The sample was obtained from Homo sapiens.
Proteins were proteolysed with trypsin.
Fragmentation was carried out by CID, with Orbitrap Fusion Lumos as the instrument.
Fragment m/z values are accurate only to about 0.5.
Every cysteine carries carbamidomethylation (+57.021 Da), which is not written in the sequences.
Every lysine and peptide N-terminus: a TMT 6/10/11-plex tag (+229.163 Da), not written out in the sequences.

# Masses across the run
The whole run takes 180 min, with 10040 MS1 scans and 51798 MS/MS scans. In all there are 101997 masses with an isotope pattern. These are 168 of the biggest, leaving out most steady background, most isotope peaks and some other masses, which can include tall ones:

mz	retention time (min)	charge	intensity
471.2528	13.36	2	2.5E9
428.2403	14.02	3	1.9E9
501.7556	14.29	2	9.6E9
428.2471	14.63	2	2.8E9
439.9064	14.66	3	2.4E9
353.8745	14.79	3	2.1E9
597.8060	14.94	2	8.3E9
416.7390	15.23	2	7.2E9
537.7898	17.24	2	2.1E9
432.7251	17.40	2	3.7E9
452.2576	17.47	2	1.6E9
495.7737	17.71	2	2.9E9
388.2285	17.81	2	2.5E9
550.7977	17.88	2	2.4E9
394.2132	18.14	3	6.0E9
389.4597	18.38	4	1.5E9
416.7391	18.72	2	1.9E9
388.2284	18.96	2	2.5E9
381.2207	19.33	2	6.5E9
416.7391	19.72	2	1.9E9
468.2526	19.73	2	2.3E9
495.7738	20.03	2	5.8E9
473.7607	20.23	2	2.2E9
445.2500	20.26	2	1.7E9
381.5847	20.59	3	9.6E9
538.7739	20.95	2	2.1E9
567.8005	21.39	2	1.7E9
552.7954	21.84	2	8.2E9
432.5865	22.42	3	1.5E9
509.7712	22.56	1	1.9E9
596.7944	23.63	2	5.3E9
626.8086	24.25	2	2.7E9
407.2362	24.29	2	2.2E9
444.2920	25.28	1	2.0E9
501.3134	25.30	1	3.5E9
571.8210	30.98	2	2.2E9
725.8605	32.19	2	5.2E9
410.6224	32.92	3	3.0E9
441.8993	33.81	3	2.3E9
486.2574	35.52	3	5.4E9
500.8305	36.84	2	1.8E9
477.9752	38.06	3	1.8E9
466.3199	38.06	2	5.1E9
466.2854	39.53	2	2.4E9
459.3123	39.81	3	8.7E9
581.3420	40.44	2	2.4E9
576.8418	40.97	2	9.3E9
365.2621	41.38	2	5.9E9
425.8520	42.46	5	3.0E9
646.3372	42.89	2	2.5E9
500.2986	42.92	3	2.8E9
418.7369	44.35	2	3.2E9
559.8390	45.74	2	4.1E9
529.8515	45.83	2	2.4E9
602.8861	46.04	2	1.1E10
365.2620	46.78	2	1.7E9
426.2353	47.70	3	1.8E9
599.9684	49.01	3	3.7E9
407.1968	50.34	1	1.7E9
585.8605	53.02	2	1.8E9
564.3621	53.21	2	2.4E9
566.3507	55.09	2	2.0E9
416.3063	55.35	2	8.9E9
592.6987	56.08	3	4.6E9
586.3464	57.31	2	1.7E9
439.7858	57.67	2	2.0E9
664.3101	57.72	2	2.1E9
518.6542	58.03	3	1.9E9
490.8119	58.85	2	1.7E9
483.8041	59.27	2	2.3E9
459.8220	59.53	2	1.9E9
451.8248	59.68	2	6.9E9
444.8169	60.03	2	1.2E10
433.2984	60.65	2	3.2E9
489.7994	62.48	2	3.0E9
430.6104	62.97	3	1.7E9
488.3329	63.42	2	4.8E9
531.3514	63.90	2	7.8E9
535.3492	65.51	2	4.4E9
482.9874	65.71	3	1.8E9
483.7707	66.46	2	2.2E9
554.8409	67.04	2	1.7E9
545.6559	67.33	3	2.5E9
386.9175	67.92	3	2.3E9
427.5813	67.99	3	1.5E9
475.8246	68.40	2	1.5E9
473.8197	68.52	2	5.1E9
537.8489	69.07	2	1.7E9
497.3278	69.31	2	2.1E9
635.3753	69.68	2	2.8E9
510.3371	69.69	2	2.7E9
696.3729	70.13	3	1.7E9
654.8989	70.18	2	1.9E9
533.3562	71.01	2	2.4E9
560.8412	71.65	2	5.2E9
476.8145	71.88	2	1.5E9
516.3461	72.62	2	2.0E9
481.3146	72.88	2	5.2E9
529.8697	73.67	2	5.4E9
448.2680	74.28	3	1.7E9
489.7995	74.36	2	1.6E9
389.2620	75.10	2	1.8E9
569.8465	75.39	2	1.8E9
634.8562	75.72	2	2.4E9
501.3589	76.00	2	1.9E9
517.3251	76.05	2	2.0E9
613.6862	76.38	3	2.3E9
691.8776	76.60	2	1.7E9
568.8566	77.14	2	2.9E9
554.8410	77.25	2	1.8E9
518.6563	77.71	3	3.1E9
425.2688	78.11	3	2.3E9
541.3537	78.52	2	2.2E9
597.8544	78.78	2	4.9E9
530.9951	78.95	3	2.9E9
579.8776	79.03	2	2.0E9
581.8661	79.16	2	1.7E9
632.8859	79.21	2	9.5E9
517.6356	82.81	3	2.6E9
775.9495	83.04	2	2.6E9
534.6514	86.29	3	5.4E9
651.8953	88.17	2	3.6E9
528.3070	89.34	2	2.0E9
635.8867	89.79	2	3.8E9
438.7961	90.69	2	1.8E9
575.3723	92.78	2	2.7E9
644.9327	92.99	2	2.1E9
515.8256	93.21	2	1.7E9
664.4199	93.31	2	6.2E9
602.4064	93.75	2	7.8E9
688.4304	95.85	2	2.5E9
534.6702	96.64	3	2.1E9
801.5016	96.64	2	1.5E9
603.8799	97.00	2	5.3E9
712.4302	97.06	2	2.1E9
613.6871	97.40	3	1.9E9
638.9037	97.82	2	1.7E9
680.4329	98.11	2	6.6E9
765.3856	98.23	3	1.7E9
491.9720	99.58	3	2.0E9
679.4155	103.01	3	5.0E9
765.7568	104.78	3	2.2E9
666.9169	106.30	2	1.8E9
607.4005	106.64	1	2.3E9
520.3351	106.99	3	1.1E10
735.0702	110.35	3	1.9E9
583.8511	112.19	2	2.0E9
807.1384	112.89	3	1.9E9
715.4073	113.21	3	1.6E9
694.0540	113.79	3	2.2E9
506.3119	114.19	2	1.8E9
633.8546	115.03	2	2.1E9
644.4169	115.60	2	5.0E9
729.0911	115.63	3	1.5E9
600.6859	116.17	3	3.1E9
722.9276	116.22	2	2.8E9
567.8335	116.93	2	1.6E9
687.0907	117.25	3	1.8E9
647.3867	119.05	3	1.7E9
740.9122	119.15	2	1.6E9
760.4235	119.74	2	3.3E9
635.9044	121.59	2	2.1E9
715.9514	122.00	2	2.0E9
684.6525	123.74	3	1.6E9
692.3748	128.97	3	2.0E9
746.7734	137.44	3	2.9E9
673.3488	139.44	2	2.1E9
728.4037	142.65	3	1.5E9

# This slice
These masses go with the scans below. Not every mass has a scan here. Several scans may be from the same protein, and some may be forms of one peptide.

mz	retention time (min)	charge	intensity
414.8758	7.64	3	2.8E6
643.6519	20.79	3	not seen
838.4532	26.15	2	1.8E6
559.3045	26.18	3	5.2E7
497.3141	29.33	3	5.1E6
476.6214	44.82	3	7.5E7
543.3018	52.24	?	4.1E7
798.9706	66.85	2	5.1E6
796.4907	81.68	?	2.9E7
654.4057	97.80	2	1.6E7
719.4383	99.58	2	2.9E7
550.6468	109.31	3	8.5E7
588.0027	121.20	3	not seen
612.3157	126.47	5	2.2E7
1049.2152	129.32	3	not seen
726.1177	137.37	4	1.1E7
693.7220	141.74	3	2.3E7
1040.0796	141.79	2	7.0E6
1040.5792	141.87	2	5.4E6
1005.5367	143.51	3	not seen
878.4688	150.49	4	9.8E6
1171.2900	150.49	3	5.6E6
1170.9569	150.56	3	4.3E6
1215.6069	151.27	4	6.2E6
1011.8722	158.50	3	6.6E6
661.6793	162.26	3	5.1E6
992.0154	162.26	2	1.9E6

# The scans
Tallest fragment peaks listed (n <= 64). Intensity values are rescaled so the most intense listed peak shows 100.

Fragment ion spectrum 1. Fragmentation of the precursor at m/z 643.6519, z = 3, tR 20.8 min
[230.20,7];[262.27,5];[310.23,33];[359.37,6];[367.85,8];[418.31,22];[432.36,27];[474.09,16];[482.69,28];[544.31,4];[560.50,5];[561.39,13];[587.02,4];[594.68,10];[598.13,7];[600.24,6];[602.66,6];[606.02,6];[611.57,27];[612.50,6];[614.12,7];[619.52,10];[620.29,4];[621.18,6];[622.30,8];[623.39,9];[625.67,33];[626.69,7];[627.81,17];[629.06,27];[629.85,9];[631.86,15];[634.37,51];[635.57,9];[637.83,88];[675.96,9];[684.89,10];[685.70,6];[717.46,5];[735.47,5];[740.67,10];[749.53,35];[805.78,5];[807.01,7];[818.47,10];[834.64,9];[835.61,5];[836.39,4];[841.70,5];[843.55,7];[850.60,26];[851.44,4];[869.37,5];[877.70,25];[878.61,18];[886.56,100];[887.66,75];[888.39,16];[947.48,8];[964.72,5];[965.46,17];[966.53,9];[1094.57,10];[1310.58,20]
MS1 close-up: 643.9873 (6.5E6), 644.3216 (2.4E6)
Peak labels: y2 = 262.27 | y3 = 619.52 | y3++ = 310.23 | y4++ = 367.85 | y5++ = 418.31 | y6 = 964.72 | y8++ = 598.13 | y10++ = 684.89 | y11++ = 749.53 | y12++ = 807.01 | b2 = 432.36 | b3 = 561.39 | b5 = 735.47 | b7 = 965.46 | b8 = 1094.57 | b10 = 1310.58 | b11++ = 834.64 | y10-H2O++ = 675.96 | y11-H2O++ = 740.67 | b7-H2O = 947.48 | b6-H2O or y5-NH3 = 818.47 | precursor-H2O+++ = 637.83 | b7 M+1 = 966.53
Peptide: SDESSTEETDKSR
Probability: 0.99
Other candidates: nothing close

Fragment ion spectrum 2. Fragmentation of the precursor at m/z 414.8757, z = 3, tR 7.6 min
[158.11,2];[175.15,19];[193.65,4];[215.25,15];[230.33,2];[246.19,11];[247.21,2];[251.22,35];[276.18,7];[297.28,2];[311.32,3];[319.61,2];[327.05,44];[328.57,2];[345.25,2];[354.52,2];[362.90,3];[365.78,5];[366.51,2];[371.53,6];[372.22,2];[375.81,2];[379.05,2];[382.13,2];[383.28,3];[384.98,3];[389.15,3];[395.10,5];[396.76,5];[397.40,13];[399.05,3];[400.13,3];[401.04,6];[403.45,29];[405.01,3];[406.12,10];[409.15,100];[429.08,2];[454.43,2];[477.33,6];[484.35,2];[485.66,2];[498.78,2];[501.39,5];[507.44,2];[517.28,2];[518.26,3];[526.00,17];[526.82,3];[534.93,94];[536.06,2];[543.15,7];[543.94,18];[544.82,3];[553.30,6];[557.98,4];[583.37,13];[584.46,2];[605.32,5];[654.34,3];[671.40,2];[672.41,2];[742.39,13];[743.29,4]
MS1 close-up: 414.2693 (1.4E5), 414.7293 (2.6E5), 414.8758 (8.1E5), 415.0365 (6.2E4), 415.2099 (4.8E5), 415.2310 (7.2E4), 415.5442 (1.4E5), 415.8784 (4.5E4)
Peak labels: y1 = 175.15 | y4 = 518.26 | y5 = 605.32 | y6 = 742.39 | b2 = 501.39 | b2++ = 251.22 | b6++ = 477.33 | b7++ = 534.93 | b2-NH3 = 484.35 | b7-H2O++ = 526.00 | precursor-H2O+++ = 409.15 | y6 M+1 = 743.29
Peptide: RDHSNNDR
Probability: 0.80
Other candidates: nothing close

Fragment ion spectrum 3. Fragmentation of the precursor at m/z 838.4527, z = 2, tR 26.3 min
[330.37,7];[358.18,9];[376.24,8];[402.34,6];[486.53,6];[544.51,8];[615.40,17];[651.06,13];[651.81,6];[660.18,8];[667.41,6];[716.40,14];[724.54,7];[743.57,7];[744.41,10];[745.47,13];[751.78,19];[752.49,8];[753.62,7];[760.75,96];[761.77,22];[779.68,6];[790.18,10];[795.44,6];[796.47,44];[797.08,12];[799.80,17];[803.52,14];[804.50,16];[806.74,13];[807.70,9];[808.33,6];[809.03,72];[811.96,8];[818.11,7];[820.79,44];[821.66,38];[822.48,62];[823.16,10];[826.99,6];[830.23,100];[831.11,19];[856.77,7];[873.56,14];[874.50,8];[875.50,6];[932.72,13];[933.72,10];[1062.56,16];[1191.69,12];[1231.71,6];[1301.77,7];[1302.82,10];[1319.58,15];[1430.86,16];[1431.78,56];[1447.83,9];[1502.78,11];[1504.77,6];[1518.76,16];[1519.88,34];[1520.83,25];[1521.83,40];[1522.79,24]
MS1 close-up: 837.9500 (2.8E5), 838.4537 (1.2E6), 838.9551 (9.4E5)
Peak labels: y5 = 803.52 | y5++ = 402.34 | y6 = 932.72 | y9++ = 660.18 | b2 = 486.53 | b3 = 615.40 | b4 = 744.41 | b5 = 873.56 | b8 = 1430.86 | y9-H2O++ = 651.06 | a1 = 330.37 | a4 = 716.40 | b1 or y3-NH3 = 358.18 | b5 M+1 = 874.50
Peptide: QQEEEKAEAR
Probability: 0.99
Other candidates: nothing close

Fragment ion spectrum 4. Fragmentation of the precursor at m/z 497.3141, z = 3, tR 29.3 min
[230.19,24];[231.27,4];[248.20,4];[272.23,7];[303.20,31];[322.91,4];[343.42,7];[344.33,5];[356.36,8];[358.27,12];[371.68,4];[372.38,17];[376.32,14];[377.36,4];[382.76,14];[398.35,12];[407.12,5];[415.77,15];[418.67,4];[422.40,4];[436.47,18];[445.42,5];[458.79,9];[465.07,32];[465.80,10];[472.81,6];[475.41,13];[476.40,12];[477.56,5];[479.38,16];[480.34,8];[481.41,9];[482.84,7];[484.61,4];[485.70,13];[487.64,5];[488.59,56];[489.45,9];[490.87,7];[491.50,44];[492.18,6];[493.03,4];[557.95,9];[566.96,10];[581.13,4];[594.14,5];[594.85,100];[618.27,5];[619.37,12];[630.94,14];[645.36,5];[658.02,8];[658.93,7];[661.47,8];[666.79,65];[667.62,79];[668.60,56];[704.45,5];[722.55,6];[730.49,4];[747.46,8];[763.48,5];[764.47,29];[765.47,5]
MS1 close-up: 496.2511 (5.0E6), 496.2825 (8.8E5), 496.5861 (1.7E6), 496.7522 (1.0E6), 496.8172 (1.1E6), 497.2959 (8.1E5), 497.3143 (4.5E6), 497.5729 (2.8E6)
Peak labels: y1 = 376.32 | y4 = 619.37 | y5 = 747.46 | b3++ = 372.38 | b4++ = 436.47 | b5++ = 465.07 | b7++ = 557.95 | y1-H2O = 358.27 | precursor-H2O+++ = 491.50 | y1 M+1 = 377.36
Peptide: KGVQGGEK
Probability: 0.95
Other candidates: nothing close

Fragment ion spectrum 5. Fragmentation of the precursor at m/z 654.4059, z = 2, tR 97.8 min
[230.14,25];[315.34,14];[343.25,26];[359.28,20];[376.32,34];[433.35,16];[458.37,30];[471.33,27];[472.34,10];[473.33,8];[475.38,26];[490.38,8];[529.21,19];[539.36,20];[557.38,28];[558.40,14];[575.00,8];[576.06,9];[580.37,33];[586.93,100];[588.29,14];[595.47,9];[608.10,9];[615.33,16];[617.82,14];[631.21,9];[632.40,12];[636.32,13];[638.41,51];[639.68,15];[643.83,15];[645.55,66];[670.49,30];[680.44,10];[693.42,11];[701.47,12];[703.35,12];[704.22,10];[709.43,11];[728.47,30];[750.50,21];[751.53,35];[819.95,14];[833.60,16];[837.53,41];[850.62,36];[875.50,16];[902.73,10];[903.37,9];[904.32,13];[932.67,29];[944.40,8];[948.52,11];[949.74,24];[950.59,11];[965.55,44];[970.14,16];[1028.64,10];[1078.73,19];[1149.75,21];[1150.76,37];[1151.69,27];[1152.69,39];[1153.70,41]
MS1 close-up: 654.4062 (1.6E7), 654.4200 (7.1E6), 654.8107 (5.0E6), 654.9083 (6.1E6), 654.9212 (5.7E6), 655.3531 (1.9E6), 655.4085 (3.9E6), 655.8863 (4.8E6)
Peak labels: y1 = 376.32 | y2 = 433.35 | y3 = 580.37 | y4 = 693.42 | y5 = 750.50 | y6 = 837.53 | y7 = 965.55 | b1 = 343.25 | b2 = 471.33 | b3 = 558.40 | b4 = 615.33 | b5 = 728.47 | b6 = 875.50 | b7 = 932.67 | y1-NH3 = 359.28 | y7-NH3 = 948.52 | a1 = 315.34 | precursor-H2O++ = 645.55 | b2 M+1 = 472.34
Peptide: IQSGIFGK
Probability: 0.99
Other candidates: nothing close

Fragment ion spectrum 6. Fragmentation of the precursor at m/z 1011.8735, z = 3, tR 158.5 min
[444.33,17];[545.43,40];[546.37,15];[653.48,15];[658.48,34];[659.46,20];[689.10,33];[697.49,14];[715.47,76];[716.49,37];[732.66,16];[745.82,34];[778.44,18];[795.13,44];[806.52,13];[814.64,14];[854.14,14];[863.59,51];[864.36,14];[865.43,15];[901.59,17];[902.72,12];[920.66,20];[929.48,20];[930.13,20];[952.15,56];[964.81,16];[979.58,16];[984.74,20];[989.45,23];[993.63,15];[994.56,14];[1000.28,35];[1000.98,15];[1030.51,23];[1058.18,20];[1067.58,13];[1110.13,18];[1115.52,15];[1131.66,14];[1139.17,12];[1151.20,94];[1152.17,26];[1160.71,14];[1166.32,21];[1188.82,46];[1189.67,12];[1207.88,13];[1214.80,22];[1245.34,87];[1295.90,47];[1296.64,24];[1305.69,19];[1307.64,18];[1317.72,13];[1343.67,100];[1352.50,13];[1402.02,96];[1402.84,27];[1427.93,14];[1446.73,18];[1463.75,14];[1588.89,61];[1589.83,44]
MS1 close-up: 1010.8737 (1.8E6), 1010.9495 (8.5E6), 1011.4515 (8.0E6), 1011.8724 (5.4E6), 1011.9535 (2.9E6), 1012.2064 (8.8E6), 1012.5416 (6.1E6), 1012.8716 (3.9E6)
Peak labels: y4 = 444.33 | y5 = 545.43 | y6 = 658.48 | y7 = 715.47 | y8 = 814.64 | y9 = 901.59 | y10 = 1030.51 | y11 = 1131.66 | y12 = 1317.72 | y23++ = 1207.88 | b5 = 778.44 | b10 = 1305.69 | b11++ = 689.10 | b13 = 1588.89 | b13++ = 795.13 | b15++ = 952.15 | b20++ = 1188.82 | b21++ = 1245.34 | b22++ = 1295.90 | b23++ = 1352.50 | b24++ = 1402.02 | y7-H2O = 697.49 | b16-H2O++ = 993.63 | b17-H2O++ = 1058.18 | b19-H2O++ = 1151.20 | b6 or y16++ = 865.43 | y5 M+1 = 546.37 | y7 M+1 = 716.49 | y9 M+1 = 902.72 | b13 M+1 = 1589.83
Peptide: VYQASSPDEVALVQWTESVGLTLVGR
Probability: 0.99
Other candidates: nothing close

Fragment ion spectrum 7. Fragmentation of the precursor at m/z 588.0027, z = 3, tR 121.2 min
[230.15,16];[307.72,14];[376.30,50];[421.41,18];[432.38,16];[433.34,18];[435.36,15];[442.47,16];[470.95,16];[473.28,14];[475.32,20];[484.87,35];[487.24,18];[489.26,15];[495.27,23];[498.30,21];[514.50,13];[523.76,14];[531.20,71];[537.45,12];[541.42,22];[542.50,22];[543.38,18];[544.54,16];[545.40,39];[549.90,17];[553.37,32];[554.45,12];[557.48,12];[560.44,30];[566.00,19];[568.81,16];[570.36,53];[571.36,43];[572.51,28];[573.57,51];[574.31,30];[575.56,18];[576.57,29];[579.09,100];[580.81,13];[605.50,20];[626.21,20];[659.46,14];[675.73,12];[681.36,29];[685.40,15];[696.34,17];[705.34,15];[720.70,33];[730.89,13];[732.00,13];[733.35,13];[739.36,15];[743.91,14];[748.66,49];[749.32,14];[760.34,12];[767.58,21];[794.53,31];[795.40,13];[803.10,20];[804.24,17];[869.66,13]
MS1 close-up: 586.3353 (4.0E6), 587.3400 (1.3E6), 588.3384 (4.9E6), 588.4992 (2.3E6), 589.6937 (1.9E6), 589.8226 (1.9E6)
Peak labels: y4 = 553.37 | y5 = 681.36 | b6 = 869.66 | b6++ = 435.36 | b7++ = 484.87 | b8++ = 541.42 | b9++ = 605.50 | b4 or b10++ = 685.40 | y6 or b12++ = 794.53 | y4 M+1 = 554.45
Peptide: LRDAAIVIQCAFR
Probability: 0.95
Other candidates: nothing close

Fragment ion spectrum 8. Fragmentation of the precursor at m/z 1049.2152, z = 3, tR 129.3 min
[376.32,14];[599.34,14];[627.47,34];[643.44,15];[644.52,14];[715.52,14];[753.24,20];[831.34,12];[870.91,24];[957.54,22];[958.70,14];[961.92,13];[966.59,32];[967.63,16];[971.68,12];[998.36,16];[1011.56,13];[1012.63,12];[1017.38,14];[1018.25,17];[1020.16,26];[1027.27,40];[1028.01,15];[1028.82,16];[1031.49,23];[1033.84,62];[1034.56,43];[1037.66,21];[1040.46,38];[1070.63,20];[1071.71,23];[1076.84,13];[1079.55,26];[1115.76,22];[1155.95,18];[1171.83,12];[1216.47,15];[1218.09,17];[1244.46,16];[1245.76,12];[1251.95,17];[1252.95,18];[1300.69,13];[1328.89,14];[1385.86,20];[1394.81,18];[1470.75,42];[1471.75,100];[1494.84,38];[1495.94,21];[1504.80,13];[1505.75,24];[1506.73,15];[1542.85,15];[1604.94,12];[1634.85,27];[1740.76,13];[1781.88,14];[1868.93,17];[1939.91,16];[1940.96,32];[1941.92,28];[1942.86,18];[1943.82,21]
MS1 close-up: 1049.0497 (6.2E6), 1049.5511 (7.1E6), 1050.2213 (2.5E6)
Peak labels: y1 = 376.32 | y6 = 966.59 | y7 = 1079.55 | y8 = 1216.47 | y11 = 1504.80 | y11++ = 753.24 | y23++ = 1394.81 | b4 = 643.44 | b7 = 957.54 | b8 = 1070.63 | b9 = 1171.83 | b10 = 1300.69 | b12 = 1542.85 | b17++ = 1033.84 | b23++ or y23-H2O++ = 1385.86 | b7 M+1 = 958.70 | y6 M+1 = 967.63
Peptide: QLGDNEAITQ[+0.9840]EIVGCAHLENYALK
Probability: 0.40
Other candidates: QLGDNEAITQEIVGCAHLENYALK isolated at M+1, probability 0.30; QLGDN[+0.9840]EAITQEIVGCAHLENYALK, probability 0.25

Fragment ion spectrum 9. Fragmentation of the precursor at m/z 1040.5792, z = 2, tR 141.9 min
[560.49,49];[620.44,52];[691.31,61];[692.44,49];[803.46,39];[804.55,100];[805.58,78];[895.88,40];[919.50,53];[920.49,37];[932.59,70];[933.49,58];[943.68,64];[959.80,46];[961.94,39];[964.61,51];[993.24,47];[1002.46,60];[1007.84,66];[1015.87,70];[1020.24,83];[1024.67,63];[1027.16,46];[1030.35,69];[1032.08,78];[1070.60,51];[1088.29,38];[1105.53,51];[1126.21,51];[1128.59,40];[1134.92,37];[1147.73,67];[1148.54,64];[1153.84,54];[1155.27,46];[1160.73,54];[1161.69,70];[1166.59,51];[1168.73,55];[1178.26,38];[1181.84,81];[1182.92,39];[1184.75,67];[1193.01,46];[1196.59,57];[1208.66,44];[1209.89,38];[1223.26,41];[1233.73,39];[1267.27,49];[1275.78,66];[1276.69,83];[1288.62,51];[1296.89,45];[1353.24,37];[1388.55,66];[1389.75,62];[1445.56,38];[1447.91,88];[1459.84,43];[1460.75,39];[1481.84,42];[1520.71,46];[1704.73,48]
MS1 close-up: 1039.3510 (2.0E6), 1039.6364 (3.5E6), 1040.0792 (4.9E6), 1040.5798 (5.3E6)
Peak labels: y3 = 560.49 | y5 = 804.55 | y6 = 919.50 | y8 = 1147.73 | y9 = 1275.78 | y11 = 1459.84 | b8 = 1161.69 | b9 = 1276.69 | b11 = 1520.71 | y6 M+1 = 920.49 | y11 M+1 = 1460.75
Peptide: N[+0.9840]FEALQIDDIMAIK
Probability: 0.90
Other candidates: nothing close

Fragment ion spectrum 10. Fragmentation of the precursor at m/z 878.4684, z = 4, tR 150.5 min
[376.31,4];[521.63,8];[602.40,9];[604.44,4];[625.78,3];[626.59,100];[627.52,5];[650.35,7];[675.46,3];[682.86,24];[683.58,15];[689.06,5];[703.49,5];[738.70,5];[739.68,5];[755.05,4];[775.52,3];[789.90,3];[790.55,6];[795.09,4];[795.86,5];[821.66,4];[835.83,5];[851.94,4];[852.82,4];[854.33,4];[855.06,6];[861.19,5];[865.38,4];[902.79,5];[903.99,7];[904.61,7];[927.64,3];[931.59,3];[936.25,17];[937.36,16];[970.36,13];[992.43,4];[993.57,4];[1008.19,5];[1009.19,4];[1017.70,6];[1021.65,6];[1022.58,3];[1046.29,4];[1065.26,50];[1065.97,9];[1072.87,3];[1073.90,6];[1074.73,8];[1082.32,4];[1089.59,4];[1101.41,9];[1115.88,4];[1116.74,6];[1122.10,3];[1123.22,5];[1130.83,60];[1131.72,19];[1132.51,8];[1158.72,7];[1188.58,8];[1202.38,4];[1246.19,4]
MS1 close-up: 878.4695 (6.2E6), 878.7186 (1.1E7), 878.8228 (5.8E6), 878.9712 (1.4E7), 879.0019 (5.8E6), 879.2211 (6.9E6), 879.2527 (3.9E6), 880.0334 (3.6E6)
Peak labels: y1 = 376.31 | y3 = 602.40 | y9++ = 626.59 | y10++ = 682.86 | y14++ = 936.25 | y17++ = 1101.41 | y18++ = 1158.72 | b7 = 1021.65 | b18++ = 1130.83 | b17-H2O++ = 1065.26 | b7 M+1 = 1022.58
Peptide: FISLMSLSSDGCIYETLIPIRPADPEK
Probability: 0.99
Other candidates: nothing close

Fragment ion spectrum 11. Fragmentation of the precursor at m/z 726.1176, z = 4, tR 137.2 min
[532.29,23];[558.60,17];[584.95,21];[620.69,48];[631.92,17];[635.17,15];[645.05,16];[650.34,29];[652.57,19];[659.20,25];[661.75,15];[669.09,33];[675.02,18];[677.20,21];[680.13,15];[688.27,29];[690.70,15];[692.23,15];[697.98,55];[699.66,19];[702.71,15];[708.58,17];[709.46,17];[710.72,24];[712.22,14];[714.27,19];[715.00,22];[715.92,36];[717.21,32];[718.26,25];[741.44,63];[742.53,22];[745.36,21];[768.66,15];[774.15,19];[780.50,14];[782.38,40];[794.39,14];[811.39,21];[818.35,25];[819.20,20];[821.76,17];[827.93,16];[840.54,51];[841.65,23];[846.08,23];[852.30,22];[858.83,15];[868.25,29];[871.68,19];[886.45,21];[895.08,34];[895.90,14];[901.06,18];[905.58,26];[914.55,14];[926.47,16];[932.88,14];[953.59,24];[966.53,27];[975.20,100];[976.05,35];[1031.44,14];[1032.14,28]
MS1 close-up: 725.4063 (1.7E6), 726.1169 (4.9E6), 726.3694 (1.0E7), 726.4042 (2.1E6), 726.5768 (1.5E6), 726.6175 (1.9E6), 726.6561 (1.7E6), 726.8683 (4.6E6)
Peak labels: y5 = 669.09 | y7 = 811.39 | y8 = 926.47 | y15++ = 895.08 | y16++ = 975.20 | y17++ = 1031.44 | b5 = 741.44 | b6 = 840.54 | b7 = 953.59 | b13++ = 871.68 | b16+++ = 697.98 | b5 M+1 = 742.53 | b6 M+1 = 841.65
Peptide: VPSIDVLCNEFHTPHDAAFFLSR
Probability: 0.99
Other candidates: nothing close

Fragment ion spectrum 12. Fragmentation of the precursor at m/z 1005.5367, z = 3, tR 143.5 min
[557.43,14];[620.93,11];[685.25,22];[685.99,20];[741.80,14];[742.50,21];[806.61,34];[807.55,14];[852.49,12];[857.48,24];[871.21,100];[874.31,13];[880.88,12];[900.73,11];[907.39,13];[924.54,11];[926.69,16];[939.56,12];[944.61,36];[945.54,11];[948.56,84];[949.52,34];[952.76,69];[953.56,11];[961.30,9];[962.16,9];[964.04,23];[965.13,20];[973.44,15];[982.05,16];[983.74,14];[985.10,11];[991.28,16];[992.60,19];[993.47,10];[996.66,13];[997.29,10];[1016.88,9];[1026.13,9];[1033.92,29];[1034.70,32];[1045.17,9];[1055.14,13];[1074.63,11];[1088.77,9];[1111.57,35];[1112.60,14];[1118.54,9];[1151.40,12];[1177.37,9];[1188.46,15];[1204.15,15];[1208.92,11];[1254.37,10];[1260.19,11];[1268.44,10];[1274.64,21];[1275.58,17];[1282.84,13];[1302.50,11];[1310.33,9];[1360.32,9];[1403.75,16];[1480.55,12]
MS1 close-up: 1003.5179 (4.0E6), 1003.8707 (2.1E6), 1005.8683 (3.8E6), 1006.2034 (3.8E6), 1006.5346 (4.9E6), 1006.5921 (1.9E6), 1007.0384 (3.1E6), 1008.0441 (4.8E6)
Peak labels: y8 = 948.56 | y9 = 1111.57 | y10 = 1274.64 | y11 = 1403.75 | b7++ = 620.93 | b10++ = 806.61 | b11++ = 871.21 | b12++ = 952.76 | y8 M+1 = 949.52 | y9 M+1 = 1112.60 | y10 M+1 = 1275.58
Peptide: LKQPSEVELEEYYPAFLDMVR
Probability: 0.90
Other candidates: nothing close

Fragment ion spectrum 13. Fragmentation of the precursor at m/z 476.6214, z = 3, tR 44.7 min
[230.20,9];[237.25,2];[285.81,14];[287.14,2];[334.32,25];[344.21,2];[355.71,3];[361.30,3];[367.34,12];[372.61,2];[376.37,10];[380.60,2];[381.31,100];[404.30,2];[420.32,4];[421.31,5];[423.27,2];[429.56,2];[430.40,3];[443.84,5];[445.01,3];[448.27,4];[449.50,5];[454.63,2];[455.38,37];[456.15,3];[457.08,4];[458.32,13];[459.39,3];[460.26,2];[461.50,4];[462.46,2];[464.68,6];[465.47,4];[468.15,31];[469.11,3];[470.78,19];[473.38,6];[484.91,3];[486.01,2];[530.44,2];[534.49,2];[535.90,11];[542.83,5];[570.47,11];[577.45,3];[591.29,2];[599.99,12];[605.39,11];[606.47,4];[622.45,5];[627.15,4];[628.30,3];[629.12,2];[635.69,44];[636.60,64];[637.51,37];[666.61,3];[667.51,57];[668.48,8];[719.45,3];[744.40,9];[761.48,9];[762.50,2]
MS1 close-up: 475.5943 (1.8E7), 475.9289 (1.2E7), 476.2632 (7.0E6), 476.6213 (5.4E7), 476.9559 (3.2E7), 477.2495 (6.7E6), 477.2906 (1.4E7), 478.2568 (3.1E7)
Peak labels: y1 = 376.37 | y2 = 473.38 | y3 = 570.47 | y3++ = 285.81 | y4 = 667.51 | y4++ = 334.32 | b1 = 344.21 | b2 = 458.32 | b3 = 605.39 | b4 = 761.48 | b4++ = 381.31 | y2-H2O = 455.38 | precursor-H2O+++ = 470.78 | b2 M+1 = 459.39 | b3 M+1 = 606.47 | y4 M+1 = 668.48 | b4 M+1 = 762.50
Peptide: NNFRPPPK
Probability: 0.99
Other candidates: nothing close

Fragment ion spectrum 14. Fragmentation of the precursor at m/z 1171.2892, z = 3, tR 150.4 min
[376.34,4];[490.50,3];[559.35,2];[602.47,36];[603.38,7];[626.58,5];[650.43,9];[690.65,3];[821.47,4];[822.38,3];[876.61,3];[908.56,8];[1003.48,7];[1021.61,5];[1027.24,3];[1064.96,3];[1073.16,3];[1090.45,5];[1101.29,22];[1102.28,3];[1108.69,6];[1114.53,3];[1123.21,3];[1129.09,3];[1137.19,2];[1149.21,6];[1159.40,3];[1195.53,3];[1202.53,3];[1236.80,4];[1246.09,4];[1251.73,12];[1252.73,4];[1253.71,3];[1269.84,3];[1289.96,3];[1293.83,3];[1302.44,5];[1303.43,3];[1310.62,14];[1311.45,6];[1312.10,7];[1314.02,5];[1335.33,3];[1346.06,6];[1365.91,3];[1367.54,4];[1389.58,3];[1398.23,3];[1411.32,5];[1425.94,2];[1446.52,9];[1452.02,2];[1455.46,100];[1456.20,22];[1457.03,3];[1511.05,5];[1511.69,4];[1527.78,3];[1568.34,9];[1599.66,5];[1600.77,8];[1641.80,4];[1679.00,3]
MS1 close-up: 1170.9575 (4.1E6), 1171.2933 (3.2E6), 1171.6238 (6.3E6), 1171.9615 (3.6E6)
Peak labels: no assignments
Peptide: no reliable match

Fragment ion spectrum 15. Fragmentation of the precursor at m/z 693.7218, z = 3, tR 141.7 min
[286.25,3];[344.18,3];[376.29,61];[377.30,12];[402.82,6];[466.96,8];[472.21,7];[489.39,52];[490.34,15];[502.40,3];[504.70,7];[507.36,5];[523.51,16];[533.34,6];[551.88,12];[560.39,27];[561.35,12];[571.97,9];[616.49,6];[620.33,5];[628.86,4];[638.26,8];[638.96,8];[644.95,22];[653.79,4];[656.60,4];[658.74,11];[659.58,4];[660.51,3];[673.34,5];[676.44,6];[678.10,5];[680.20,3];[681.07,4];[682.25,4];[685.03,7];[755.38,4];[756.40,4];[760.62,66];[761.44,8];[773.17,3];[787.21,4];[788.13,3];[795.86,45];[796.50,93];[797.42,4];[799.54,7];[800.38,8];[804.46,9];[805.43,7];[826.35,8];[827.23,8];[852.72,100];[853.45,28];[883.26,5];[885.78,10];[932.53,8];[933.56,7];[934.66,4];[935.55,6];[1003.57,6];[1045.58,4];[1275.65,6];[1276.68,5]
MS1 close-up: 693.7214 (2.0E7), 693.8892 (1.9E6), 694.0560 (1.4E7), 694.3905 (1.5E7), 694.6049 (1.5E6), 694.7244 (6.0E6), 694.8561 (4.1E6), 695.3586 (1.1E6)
Peak labels: y1 = 376.29 | y2 = 489.39 | y3 = 560.39 | b1 = 344.18 | b3 = 620.33 | b6 = 932.53 | b7 = 1045.58 | b7++ = 523.51 | b11++ = 760.62 | b12++ = 795.86 | b13++ = 852.72 | b8-H2O++ = 571.97 | b9++ or y9++ = 638.26 | b5 or y5 = 804.46 | y1 M+1 = 377.30 | y2 M+1 = 490.34 | y3 M+1 = 561.35
Peptide: NFEALQIDDIMAIK
Probability: 0.99
Other candidates: nothing close

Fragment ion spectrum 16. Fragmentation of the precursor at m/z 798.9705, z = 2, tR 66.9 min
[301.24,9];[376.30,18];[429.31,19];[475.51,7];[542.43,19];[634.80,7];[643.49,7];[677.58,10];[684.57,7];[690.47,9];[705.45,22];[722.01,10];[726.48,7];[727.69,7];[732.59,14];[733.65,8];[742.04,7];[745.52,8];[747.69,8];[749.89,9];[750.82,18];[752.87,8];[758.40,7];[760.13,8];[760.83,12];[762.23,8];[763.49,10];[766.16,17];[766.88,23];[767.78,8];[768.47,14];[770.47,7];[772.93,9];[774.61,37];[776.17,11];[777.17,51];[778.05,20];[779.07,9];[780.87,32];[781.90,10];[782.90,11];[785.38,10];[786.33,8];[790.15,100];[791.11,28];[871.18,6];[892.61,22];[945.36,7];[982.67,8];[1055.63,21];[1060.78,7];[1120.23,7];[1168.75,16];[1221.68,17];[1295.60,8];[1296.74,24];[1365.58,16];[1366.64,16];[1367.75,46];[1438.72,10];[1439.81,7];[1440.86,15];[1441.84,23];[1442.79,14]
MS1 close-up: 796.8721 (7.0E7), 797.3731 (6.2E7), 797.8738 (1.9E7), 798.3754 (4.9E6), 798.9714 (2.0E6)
Peak labels: y1 = 376.30 | y2 = 475.51 | y4 = 690.47 | y6 = 892.61 | y7 = 1055.63 | y8 = 1168.75 | y9 = 1296.74 | b1 = 301.24 | b2 = 429.31 | b3 = 542.43 | b4 = 705.45 | b9 = 1221.68 | precursor-H2O++ = 790.15
Peptide: AQLYTTNTVK
Probability: 0.99
Other candidates: nothing close

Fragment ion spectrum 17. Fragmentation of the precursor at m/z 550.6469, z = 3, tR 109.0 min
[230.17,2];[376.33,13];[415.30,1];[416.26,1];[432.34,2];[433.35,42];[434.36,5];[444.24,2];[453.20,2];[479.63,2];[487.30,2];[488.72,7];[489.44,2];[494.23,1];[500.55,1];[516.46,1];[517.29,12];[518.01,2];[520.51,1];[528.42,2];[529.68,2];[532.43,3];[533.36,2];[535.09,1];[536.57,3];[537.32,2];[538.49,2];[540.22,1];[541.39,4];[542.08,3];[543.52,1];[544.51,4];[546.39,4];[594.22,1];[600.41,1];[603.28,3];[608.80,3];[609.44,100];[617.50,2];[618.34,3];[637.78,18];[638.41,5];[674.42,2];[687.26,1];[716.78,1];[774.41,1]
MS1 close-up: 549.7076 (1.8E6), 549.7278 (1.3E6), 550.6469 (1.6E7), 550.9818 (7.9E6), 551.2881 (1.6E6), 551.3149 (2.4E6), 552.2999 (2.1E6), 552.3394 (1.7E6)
Peak labels: y1 = 376.33 | y2 = 433.35 | y3 = 546.39 | b3 = 618.34 | b6++ = 453.20 | b7++ = 488.72 | b10++ = 609.44 | b11++ = 637.78 | b8++ or y9++ = 517.29 | y2 M+1 = 434.36
Peptide: CEVSSLAGALGK
Probability: 0.99
Other candidates: nothing close

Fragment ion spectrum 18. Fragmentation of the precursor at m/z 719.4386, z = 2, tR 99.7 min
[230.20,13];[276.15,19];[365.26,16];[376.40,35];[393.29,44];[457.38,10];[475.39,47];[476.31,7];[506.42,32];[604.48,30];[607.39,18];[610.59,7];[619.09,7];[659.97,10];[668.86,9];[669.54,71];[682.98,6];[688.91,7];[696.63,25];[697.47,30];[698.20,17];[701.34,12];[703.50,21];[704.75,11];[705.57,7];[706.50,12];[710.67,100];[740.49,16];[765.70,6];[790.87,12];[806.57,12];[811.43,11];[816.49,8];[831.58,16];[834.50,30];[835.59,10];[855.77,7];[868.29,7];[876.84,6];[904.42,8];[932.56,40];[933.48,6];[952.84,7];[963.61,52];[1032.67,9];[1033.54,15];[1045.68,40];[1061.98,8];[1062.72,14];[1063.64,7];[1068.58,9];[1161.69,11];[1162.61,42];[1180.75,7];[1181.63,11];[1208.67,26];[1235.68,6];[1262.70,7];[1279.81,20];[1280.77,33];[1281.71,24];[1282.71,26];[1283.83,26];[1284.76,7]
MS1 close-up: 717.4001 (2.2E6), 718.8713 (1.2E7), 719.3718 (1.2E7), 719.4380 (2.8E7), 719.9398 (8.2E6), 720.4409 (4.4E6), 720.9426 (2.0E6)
Peak labels: y1 = 376.40 | y2 = 475.39 | y3 = 604.48 | y5 = 831.58 | y6 = 932.56 | y7 = 1045.68 | b1 = 393.29 | b2 = 506.42 | b3 = 607.39 | b5 = 834.50 | b6 = 963.61 | b7 = 1062.72 | y2-H2O = 457.38 | b4-H2O = 703.50 | b5-H2O = 816.49 | a1 = 365.26 | a5 = 806.57 | precursor-H2O++ = 710.67 | y2 M+1 = 476.31 | b5 M+1 = 835.59 | y6 M+1 = 933.48 | b7 M+1 = 1063.64
Peptide: YITNLEVK
Probability: 0.85
Other candidates: YLTNLEVK, probability 0.15
These differ only by I and L, which have the same mass.

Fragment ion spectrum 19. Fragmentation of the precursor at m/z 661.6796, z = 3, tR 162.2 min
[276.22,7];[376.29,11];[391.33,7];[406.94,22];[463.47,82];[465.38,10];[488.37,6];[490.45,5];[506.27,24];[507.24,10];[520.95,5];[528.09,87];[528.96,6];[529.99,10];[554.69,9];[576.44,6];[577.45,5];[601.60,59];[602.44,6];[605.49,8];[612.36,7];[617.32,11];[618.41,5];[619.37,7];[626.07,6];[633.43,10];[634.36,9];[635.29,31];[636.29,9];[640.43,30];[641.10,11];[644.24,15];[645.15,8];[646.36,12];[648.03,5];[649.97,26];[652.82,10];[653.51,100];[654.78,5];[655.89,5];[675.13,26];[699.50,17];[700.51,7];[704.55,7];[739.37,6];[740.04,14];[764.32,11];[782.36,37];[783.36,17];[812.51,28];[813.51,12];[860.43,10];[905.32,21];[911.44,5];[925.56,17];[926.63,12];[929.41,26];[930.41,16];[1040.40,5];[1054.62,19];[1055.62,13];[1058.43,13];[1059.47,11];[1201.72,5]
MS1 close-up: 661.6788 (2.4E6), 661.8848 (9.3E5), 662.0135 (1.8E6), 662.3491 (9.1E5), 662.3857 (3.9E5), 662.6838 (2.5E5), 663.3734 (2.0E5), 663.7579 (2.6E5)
Peak labels: y2 = 276.22 | y3 = 391.33 | y4 = 506.27 | y5 = 635.29 | y6 = 782.36 | y7 = 929.41 | y7++ = 465.38 | y8 = 1058.43 | y8++ = 529.99 | b4 = 699.50 | b5 = 812.51 | b5++ = 406.94 | b6 = 925.56 | b6++ = 463.47 | b7 = 1054.62 | b7++ = 528.09 | b8 = 1201.72 | b8++ = 601.60 | b9++ = 675.13 | b10++ = 739.37 | b13++ = 905.32 | y5-H2O = 617.32 | y7-H2O = 911.44 | y8-H2O = 1040.40 | y6-H2O or y12++ = 764.32 | precursor-H2O+++ = 655.89 | y4 M+1 = 507.24 | y5-H2O M+1 = 618.41 | y5 M+1 = 636.29 | b4 M+1 = 700.51 | y6 M+1 = 783.36 | b5 M+1 = 813.51 | b6 M+1 = 926.63 | y7 M+1 = 930.41 | b7 M+1 = 1055.62 | y8 M+1 = 1059.47
Peptide: NILELIEFFEDDTR
Probability: 0.99
Other candidates: nothing close

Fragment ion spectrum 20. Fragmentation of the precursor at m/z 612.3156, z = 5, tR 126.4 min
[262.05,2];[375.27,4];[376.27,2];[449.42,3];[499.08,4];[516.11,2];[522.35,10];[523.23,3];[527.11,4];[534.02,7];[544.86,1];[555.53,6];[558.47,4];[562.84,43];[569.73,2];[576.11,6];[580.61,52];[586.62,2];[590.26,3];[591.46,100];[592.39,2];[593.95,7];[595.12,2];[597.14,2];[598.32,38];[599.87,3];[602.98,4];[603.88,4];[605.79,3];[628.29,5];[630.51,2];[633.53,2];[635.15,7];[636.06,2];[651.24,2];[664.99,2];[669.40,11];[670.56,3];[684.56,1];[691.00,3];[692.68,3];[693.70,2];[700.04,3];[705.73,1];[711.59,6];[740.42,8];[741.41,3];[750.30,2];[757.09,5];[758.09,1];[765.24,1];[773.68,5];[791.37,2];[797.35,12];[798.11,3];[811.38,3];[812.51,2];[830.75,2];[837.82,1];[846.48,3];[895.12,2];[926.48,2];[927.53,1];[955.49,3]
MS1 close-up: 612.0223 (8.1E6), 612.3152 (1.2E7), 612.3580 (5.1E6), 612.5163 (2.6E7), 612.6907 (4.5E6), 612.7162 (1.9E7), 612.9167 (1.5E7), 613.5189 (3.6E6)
Peak labels: y3 = 375.27 | y4 = 522.35 | y6 = 740.42 | y7 = 811.38 | y8 = 926.48 | y12++ = 700.04 | y5 or b4 = 669.40 | y20+++ or b19+++ = 797.35 | y4 M+1 = 523.23 | y6 M+1 = 741.41 | y7 M+1 = 812.51 | y8 M+1 = 927.53
Peptide: RVPSIDVLCNEFHTPHDAAFFLSR
Probability: 0.99
Other candidates: nothing close

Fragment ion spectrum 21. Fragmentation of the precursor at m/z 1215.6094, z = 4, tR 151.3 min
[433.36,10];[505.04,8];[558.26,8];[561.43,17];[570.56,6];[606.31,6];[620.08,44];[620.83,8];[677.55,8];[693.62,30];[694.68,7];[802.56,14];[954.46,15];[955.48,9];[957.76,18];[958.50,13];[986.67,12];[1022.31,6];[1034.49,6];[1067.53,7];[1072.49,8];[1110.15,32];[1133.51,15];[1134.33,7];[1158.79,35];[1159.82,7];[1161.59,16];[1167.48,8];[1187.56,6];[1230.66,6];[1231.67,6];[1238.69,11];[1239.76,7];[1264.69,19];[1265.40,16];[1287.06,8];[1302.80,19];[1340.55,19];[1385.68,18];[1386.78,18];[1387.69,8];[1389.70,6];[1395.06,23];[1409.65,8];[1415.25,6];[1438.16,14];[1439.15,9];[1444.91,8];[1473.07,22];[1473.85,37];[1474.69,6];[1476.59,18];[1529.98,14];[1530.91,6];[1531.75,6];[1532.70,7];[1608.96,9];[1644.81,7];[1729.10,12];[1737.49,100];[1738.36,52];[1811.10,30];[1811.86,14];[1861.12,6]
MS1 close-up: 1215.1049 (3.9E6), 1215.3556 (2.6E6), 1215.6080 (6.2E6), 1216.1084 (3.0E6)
Peak labels: y2 = 433.36 | y4 = 677.55 | y6 = 954.46 | y7 = 1067.53 | y8 = 1230.66 | y11 = 1531.75 | y12 = 1644.81 | y20++ = 1287.06 | y22++ = 1409.65 | y23++ = 1444.91 | y24++ = 1473.07 | y25++ = 1529.98 | y27++ = 1608.96 | y29++ = 1737.49 | y29+++ = 1158.79 | y30++ = 1811.10 | b3 = 558.26 | b5 = 802.56 | b8++ = 570.56 | b9 = 1238.69 | b9++ = 620.08 | b10 = 1385.68 | b10++ = 693.62 | b23++ = 1389.70 | b28+++ = 1110.15 | b29+++ = 1133.51 | b30+++ = 1167.48 | b32+++ = 1264.69 | b34+++ = 1340.55 | b35+++ = 1395.06 | b15++ or y23-H2O+++ = 957.76 | y6 M+1 = 955.48 | b9 M+1 = 1239.76 | b10 M+1 = 1386.78 | y11 M+1 = 1532.70
Peptide: DNVPFHSLVFPCSALGAEDN[+0.9840]YTLVSHLIATEYLNYEDGK isolated at M+1
Probability: 0.75
Other candidates: DNVPFHSLVFPCSALGAEDNYTLVSHLIATEYLNYEDGK isolated at M+2, probability 0.10
The 1 Da shift has two readings: isotope or deamidation.

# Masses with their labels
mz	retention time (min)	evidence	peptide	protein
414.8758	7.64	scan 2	RDHSNNDR (uncertain)	THOC2, if the peptide is right
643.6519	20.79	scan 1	SDESSTEETDKSR	THOC2
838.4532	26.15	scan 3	QQEEEKAEAR	RRP9
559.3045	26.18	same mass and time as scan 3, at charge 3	QQEEEKAEAR	RRP9
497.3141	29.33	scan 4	KGVQGGEK	TSPYL1
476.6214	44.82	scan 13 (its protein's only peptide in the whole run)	NNFRPPPK	DIMT1 (rests on one peptide)
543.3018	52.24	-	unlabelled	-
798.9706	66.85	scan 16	AQLYTTNTVK	BLM
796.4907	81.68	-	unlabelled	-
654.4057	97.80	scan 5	IQSGIFGK	BLM
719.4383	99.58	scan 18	YITNLEVK	TSPYL1 (or a close relative)
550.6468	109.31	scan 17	CEVSSLAGALGK	NOL11
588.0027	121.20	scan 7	LRDAAIVIQCAFR	MYO5B
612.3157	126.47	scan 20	RVPSIDVLCNEFHTPHDAAFFLSR	THOC2
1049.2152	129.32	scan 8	QLGDNEAITQ[+0.9840]EIVGCAHLENYALK (modification uncertain)	VTA1
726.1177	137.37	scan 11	VPSIDVLCNEFHTPHDAAFFLSR	THOC2
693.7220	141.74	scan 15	NFEALQIDDIMAIK	BBX
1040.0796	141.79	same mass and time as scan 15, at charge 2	NFEALQIDDIMAIK	BBX
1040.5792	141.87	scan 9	N[+0.9840]FEALQIDDIMAIK	BBX
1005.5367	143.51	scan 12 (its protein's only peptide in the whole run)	LKQPSEVELEEYYPAFLDMVR	SIN3B (rests on one peptide)
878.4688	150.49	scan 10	FISLMSLSSDGCIYETLIPIRPADPEK	NOL11
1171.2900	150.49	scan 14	unlabelled	-
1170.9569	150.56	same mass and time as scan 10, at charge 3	FISLMSLSSDGCIYETLIPIRPADPEK	NOL11
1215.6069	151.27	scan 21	DNVPFHSLVFPCSALGAEDN[+0.9840]YTLVSHLIATEYLNYEDGK isolated at M+1 (uncertain)	MARS1
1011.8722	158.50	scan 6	VYQASSPDEVALVQWTESVGLTLVGR	ATP9A
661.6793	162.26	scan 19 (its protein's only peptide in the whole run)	NILELIEFFEDDTR	MKNK1 (rests on one peptide)
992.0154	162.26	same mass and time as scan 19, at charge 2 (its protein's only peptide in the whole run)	NILELIEFFEDDTR	MKNK1 (rests on one peptide)

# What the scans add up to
- Scans 1, 11 and 20: 3 peptides of THO complex subunit 2 (THOC2, Q8NI27). These scans cover residues 796-819 and 1219-1231 of its 1593 residues. Scan 2 may belong here too.
- Scans 4 and 18: 2 peptides of Testis-specific Y-encoded-like protein 1 (TSPYL1, Q9H0U9). These scans cover residues 123-130 and 303-310 of its 437 residues. 1 of the peptides could also come from a close relative.
- Scans 5 and 16: 2 peptides of RecQ-like DNA helicase BLM (BLM, P54132). These scans cover residues 196-205 and 1126-1133 of its 1417 residues.
- Scans 10 and 17: 2 peptides of Nucleolar protein 11 (NOL11, Q9H8H0). These scans cover residues 215-241 and 333-344 of its 719 residues.